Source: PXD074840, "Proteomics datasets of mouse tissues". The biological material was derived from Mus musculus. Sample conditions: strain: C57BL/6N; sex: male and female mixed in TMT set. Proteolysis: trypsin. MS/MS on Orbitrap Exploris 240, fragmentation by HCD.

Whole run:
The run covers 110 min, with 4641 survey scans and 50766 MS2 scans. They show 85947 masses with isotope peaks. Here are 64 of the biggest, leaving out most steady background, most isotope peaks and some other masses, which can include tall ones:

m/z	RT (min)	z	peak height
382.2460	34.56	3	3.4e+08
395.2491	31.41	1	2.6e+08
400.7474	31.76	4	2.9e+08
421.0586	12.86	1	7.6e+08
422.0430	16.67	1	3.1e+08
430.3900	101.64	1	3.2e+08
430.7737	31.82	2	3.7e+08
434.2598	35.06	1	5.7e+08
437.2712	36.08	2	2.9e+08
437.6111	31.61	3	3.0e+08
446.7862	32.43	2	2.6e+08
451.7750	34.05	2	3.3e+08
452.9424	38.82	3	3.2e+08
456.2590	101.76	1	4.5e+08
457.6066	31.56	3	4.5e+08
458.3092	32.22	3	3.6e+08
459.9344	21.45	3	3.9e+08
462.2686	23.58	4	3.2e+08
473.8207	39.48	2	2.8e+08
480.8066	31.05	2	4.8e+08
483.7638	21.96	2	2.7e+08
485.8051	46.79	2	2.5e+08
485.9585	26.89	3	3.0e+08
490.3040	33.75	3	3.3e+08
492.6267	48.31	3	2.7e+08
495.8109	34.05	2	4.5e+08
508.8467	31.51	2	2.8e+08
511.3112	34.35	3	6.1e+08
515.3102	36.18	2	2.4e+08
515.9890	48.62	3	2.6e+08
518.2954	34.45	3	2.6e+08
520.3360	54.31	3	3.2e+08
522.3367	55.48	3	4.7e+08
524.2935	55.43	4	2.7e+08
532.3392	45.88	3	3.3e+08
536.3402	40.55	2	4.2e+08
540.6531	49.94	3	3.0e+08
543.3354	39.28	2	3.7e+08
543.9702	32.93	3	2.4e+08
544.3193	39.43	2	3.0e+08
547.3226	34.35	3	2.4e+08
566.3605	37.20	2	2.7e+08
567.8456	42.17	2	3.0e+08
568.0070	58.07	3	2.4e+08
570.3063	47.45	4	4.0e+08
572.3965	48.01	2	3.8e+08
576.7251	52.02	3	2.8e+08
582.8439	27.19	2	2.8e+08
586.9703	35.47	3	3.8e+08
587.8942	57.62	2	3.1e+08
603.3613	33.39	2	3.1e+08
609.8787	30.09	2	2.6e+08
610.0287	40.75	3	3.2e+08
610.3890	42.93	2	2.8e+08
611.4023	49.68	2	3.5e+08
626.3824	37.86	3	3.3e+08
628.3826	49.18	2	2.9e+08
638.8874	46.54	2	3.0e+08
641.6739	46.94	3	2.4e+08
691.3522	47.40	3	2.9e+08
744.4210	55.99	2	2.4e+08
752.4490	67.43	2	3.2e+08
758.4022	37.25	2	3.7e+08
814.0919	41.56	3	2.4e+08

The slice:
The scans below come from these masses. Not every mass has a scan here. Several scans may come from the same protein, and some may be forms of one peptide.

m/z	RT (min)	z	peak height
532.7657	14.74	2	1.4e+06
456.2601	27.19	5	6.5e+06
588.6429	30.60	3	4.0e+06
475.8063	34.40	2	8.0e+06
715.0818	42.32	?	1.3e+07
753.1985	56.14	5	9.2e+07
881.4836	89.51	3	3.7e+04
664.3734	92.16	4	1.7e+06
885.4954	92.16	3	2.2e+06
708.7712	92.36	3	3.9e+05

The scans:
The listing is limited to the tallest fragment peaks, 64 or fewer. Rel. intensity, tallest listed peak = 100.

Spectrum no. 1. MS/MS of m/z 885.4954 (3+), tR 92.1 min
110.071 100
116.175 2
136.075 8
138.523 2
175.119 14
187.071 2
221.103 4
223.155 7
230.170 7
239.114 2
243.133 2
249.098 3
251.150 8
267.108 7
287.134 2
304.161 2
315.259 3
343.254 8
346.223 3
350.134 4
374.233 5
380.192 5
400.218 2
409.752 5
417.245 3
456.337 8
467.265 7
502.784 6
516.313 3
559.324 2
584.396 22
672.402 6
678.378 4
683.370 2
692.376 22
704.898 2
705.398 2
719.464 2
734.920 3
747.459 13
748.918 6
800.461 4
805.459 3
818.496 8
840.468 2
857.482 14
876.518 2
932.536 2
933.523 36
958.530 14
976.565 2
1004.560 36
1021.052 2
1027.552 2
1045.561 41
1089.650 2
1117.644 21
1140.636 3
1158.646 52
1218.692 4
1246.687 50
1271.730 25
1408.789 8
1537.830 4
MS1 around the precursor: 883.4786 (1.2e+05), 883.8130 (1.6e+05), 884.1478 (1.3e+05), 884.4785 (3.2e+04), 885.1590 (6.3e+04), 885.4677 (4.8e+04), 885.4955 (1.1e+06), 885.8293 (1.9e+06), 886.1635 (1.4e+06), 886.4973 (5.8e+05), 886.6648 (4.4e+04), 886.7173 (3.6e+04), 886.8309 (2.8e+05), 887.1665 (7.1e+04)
Candidate: (tmt)-LLQYADALEHLLSTGQGVVLER
Estimated probability: 99%
Protein: NADH dehydrogenase [ubiquinone] 1 alpha subcomplex subunit 10, mitochondrial (Ndufa10, Q99LC3)
Fragment assignments:
110.071 → imm H
136.075 → imm Y
175.119 → y1
187.071 → internal AD
223.155 → internal HL-CO
230.170 → tag ion
239.114 → internal EH-CO
243.133 → internal LE
249.098 → internal EH-H2O
251.150 → internal HL
267.108 → internal EH
287.134 → y2-NH3
304.161 → y2
315.259 → a1
343.254 → b1
350.134 → internal YAD
380.192 → internal LEH
400.218 → y3-NH3
417.245 → y3
456.337 → b2
516.313 → y4
584.396 → b3
672.402 → y6
683.370 → b10-H2O++
692.376 → b10++
704.898 → y13++
705.398 → y13++ M+1
719.464 → a4
747.459 → b4
748.918 → b11++
800.461 → y7
805.459 → b12++
818.496 → b5
857.482 → y8
933.523 → b6
958.530 → y9
976.565 → a7
1004.560 → b7
1027.552 → y10-H2O
1045.561 → y10
1089.650 → a8
1117.644 → b8
1140.636 → y11-H2O
1158.646 → y11
1218.692 → a9
1246.687 → b9
1271.730 → y12
1408.789 → y13
1537.830 → y14

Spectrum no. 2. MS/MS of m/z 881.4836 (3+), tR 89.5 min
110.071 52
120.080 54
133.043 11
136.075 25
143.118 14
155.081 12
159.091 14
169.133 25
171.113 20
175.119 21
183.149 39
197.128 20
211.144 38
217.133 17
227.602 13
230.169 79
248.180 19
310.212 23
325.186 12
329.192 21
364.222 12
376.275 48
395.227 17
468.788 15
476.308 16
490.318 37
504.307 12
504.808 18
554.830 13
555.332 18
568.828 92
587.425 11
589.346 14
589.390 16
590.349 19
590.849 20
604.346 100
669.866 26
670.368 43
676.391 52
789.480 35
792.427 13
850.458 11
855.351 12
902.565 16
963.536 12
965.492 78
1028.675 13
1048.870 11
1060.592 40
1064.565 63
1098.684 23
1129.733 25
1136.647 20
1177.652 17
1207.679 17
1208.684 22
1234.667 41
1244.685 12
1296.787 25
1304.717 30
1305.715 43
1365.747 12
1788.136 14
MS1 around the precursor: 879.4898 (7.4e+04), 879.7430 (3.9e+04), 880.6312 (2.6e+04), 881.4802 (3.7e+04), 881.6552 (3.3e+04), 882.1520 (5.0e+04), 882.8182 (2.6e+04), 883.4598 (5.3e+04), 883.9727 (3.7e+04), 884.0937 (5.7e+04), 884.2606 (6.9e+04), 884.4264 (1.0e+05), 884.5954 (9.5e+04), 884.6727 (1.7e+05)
Candidate: (tmt)-K(tmt)WYAEAMPFPLNFFLPGR
Estimated probability: 99%
Protein: Metaxin-1 (Mtx1, P47802)
Fragment assignments:
120.080 → imm F
136.075 → imm Y
159.091 → imm W
175.119 → y1
230.169 → tag ion
325.186 → internal PLN
329.192 → y3
468.788 → b3++
504.307 → b4++
568.828 → b5++
587.425 → b1
589.346 → y5
604.346 → b6++
669.866 → b7++
850.458 → y7
963.536 → y8
1060.592 → y9
1136.647 → b5
1207.679 → b6
1208.684 → b6 M+1
1234.667 → b17++
1304.717 → y11
1305.715 → y11 M+1
Further peaks fit a co-eluting peptide: (tmt)-VFLSC(cam)EVIGIPTPVLIWNK(tmt) [z=3] - y1 376.275, b2 476.308, y2 490.318, b3 589.390, y4 789.480, y5 902.565, b6 965.492, b7 1064.565, y7 1098.684, b8 1177.652, y9 1296.787

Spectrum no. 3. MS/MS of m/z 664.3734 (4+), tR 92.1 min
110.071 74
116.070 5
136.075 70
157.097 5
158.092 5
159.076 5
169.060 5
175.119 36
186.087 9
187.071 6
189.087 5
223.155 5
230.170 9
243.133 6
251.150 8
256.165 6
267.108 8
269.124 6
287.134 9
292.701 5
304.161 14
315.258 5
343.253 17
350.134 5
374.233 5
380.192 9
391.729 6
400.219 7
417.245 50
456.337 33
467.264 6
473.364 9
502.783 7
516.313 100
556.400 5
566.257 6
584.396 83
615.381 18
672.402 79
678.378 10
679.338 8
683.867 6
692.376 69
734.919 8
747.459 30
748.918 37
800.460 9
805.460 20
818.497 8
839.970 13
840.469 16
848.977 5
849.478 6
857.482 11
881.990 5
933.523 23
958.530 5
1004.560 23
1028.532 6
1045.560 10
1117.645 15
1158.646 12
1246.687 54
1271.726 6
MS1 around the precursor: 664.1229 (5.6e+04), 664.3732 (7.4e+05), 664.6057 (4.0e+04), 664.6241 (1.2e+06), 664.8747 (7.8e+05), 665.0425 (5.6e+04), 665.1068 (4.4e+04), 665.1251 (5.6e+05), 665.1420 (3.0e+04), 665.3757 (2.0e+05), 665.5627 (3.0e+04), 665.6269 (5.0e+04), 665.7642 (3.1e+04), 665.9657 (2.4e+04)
The same neutral mass as scan 1, at another charge and at about the same time. Recurring here: that scan's y4, y6, y7, y8, y9, y10, y11 and y12.
Candidate: (tmt)-LLQYADALEHLLSTGQGVVLER
Estimated probability: 99%
Protein: NADH dehydrogenase [ubiquinone] 1 alpha subcomplex subunit 10, mitochondrial (Ndufa10, Q99LC3)
Fragment assignments:
110.071 → imm H
136.075 → imm Y
157.097 → internal GV
158.092 → y1-NH3
159.076 → internal TG
175.119 → y1
186.087 → internal GQ
187.071 → internal AD
189.087 → internal ST
223.155 → internal HL-CO
230.170 → tag ion
243.133 → internal LE
251.150 → internal HL
256.165 → internal GVV
267.108 → internal EH
287.134 → y2-NH3
304.161 → y2
315.258 → a1
343.253 → b1
350.134 → internal YAD
380.192 → internal LEH
391.729 → y7-H2O++
400.219 → y3-NH3
417.245 → y3
456.337 → b2
516.313 → y4
556.400 → a3
584.396 → b3
615.381 → y5
672.402 → y6
683.867 → b10-NH3++
692.376 → b10++
747.459 → b4
748.918 → b11++
800.460 → y7
805.460 → b12++
818.497 → b5
839.970 → b13-H2O++
840.469 → b13-H2O++ M+1
848.977 → b13++
849.478 → b13++ M+1
857.482 → y8
933.523 → b6
958.530 → y9
1004.560 → b7
1028.532 → y10-NH3
1045.560 → y10
1117.645 → b8
1158.646 → y11
1246.687 → b9
1271.726 → y12

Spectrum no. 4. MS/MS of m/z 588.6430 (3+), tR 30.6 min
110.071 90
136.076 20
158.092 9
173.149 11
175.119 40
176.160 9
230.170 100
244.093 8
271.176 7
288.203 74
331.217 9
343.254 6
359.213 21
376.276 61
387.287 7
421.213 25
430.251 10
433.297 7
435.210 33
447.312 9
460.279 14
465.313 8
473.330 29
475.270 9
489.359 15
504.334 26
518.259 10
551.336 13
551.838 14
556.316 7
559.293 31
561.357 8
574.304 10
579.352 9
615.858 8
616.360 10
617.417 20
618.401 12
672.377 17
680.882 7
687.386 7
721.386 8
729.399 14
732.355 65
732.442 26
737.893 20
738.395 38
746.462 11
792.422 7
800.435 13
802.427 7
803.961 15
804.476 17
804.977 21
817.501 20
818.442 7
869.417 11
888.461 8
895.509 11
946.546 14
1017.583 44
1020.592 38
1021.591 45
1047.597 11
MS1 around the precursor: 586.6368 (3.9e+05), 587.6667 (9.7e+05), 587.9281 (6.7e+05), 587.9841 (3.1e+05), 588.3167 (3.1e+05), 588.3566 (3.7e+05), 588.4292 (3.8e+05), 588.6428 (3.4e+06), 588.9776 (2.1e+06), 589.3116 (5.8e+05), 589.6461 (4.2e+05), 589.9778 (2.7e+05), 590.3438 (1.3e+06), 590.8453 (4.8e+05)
Candidate: (tmt)-QC(cam)VDHYNEIK(tmt)
Estimated probability: 99%
Protein: NADH dehydrogenase [ubiquinone] 1 alpha subcomplex subunit 10, mitochondrial (Ndufa10, Q99LC3)
Fragment assignments:
110.071 → imm H
136.076 → imm Y
230.170 → tag ion
376.276 → y1
435.210 → b5++
489.359 → y2
518.259 → b2
574.304 → y7++
618.401 → y3
732.355 → b4
732.442 → y4
869.417 → b5
895.509 → y5

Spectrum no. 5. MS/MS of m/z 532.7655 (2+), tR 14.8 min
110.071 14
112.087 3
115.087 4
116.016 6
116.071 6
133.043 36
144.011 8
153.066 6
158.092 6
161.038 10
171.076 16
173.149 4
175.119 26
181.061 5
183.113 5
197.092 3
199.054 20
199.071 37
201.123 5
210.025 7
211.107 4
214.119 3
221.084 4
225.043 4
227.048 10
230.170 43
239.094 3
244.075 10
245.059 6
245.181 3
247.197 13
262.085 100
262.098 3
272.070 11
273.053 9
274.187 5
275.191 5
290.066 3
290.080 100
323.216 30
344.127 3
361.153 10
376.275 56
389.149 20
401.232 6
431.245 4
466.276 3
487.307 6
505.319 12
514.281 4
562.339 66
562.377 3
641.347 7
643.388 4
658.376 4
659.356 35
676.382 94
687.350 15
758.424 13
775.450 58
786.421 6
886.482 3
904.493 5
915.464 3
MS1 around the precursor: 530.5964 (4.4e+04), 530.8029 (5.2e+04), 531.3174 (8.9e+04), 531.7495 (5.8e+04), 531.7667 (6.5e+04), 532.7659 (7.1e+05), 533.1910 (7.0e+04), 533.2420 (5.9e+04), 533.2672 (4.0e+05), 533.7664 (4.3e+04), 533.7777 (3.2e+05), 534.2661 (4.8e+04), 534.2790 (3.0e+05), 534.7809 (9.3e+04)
Candidate: (ac)-MNTNDAK(tmt)
Estimated probability: 80%
Protein: Adenylate kinase isoenzyme 5 (Ak5, Q920P5), if the peptide is right
Fragment assignments:
230.170 → tag ion
361.153 → a3
376.275 → y1
389.149 → b3
562.339 → y3
658.376 → y4-H2O
659.356 → y4-NH3
676.382 → y4

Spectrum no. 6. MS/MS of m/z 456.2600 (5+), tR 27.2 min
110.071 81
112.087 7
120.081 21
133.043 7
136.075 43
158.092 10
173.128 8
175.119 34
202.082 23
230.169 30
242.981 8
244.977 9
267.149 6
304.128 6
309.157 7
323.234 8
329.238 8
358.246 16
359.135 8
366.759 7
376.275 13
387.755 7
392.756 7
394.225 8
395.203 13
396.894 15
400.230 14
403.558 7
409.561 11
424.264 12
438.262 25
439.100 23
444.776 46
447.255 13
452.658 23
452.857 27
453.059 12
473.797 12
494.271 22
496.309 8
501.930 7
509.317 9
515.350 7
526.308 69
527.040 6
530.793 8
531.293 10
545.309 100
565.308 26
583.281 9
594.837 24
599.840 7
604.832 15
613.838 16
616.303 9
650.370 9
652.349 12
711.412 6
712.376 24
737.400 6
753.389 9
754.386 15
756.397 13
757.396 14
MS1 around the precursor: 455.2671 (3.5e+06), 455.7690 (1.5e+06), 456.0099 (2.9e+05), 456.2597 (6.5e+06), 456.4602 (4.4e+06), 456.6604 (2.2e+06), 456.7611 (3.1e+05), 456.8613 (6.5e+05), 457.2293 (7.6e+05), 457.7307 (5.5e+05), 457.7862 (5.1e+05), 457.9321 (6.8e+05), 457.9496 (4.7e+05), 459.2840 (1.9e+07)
Candidate: (tmt)-K(tmt)QC(cam)VDHYNEIK(tmt)R
Estimated probability: 99%
Protein: NADH dehydrogenase [ubiquinone] 1 alpha subcomplex subunit 10, mitochondrial (Ndufa10, Q99LC3)
Fragment assignments:
110.071 → imm H
112.087 → imm R-NH3
133.043 → imm C(cam)
136.075 → imm Y
158.092 → y1-NH3
175.119 → y1
230.169 → tag ion
323.234 → y3++
358.246 → b2++
387.755 → y4++
396.894 → y7+++
409.561 → b6+++
438.262 → b3++
444.776 → y5++
452.658 → precursor-H2O^5
452.857 → precursor-NH3^5
453.059 → precursor-NH3^5 M+1
501.930 → b8+++
515.350 → y2-NH3
526.308 → y6++
545.309 → b5++
594.837 → y7++
604.832 → b6-H2O++
613.838 → b6++
652.349 → y8++

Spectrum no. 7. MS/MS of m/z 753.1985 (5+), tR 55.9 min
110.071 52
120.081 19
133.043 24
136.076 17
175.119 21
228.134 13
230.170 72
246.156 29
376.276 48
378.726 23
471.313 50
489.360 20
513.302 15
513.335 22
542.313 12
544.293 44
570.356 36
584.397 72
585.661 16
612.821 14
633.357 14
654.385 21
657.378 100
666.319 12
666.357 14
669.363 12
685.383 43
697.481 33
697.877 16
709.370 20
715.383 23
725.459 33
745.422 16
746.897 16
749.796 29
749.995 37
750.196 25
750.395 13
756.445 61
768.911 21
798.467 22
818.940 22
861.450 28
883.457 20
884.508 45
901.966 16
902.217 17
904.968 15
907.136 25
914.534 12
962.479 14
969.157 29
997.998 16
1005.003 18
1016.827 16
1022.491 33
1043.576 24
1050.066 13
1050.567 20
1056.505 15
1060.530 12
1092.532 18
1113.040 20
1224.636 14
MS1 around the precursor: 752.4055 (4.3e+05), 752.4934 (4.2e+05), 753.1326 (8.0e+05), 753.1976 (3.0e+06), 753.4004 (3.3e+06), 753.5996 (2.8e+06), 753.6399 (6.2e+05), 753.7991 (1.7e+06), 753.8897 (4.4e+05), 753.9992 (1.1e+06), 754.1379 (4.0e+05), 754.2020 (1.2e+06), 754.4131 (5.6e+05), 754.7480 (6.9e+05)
Candidate: (tmt)-LQLLC(cam)GEHK(tmt)SENEEELEK(tmt)ELYQEAR
Estimated probability: 99%
Protein: Metaxin-1 (Mtx1, P47802)
Fragment assignments:
110.071 → imm H
133.043 → imm C(cam)
136.076 → imm Y
175.119 → y1
230.170 → tag ion
246.156 → y2
471.313 → b2
513.302 → b9+++
542.313 → b10+++
584.397 → b3
633.357 → y8++
666.319 → y5
666.357 → b13+++
697.481 → b4
697.877 → y9++
709.370 → b14+++
749.796 → precursor-NH3^5
749.995 → precursor-NH3^5 M+1
750.196 → precursor-NH3^5 M+2
750.395 → precursor-NH3^5 M+3
818.940 → y11++
861.450 → y17+++
883.457 → y12++
907.136 → y18+++
914.534 → b6
969.157 → y20+++
1005.003 → y14++
1043.576 → b7
1060.530 → y15-H2O++
1113.040 → y16++

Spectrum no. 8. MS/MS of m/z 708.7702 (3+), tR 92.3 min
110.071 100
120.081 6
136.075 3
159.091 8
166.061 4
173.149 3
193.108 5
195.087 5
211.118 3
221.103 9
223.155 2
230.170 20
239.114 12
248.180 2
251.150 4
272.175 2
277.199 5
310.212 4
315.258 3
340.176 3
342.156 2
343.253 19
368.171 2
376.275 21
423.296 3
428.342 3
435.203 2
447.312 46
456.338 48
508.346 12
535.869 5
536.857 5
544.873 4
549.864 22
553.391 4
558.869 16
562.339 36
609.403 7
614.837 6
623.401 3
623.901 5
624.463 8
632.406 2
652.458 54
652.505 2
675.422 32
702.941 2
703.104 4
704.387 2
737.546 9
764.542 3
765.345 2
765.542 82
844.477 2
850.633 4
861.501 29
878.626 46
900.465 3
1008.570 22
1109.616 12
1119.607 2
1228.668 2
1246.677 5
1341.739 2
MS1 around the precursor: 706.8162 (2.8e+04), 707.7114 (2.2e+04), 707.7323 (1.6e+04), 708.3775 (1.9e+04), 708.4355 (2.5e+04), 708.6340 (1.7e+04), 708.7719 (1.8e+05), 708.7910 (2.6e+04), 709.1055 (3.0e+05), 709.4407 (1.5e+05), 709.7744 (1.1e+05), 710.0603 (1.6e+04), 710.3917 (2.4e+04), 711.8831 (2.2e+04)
Candidate: (tmt)-LLPVLIHTFWIDAK(tmt)
Estimated probability: 99%
Protein: Metaxin-1 (Mtx1, P47802)
Fragment assignments:
110.071 → imm H
120.081 → imm F
159.091 → imm W
211.118 → internal HT-CO
221.103 → internal HT-H2O
223.155 → internal IH-CO
230.170 → tag ion
239.114 → internal HT
251.150 → internal IH
310.212 → internal LPV
315.258 → a1
343.253 → b1
376.275 → y1
423.296 → internal LPVL
428.342 → a2
435.203 → internal TFW
447.312 → y2
456.338 → b2
508.346 → b7++
549.864 → b8-H2O++
553.391 → b3
558.869 → b8++
562.339 → y3
614.837 → y8-H2O++
623.401 → b9-H2O++
624.463 → a4
632.406 → b9++
652.458 → b4
675.422 → y4
737.546 → a5
765.542 → b5
844.477 → y5-NH3
850.633 → a6
861.501 → y5
878.626 → b6
1008.570 → y6
1109.616 → y7
1228.668 → y8-H2O
1246.677 → y8
1341.739 → y9-H2O

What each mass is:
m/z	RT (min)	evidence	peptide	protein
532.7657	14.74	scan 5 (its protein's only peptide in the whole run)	(ac)-MNTNDAK(tmt) (uncertain)	Ak5, if the peptide is right (rests on one peptide)
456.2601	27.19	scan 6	(tmt)-K(tmt)QC(cam)VDHYNEIK(tmt)R	Ndufa10
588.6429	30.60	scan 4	(tmt)-QC(cam)VDHYNEIK(tmt)	Ndufa10
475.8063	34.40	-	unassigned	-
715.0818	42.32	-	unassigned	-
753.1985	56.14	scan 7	(tmt)-LQLLC(cam)GEHK(tmt)SENEEELEK(tmt)ELYQEAR	Mtx1
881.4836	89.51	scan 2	(tmt)-K(tmt)WYAEAMPFPLNFFLPGR	Mtx1
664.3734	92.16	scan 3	(tmt)-LLQYADALEHLLSTGQGVVLER	Ndufa10
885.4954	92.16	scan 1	(tmt)-LLQYADALEHLLSTGQGVVLER	Ndufa10
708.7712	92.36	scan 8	(tmt)-LLPVLIHTFWIDAK(tmt)	Mtx1

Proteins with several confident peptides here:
- Scans 1, 3, 4 and 6: 3 peptides of NADH dehydrogenase [ubiquinone] 1 alpha subcomplex subunit 10, mitochondrial (Ndufa10, Q99LC3). These scans cover residues 140-161 and 181-192 of its 355 residues.
- Scans 2, 7 and 8: 3 peptides of Metaxin-1 (Mtx1, P47802). These scans cover residues 104-117, 125-142 and 151-175 of its 317 residues.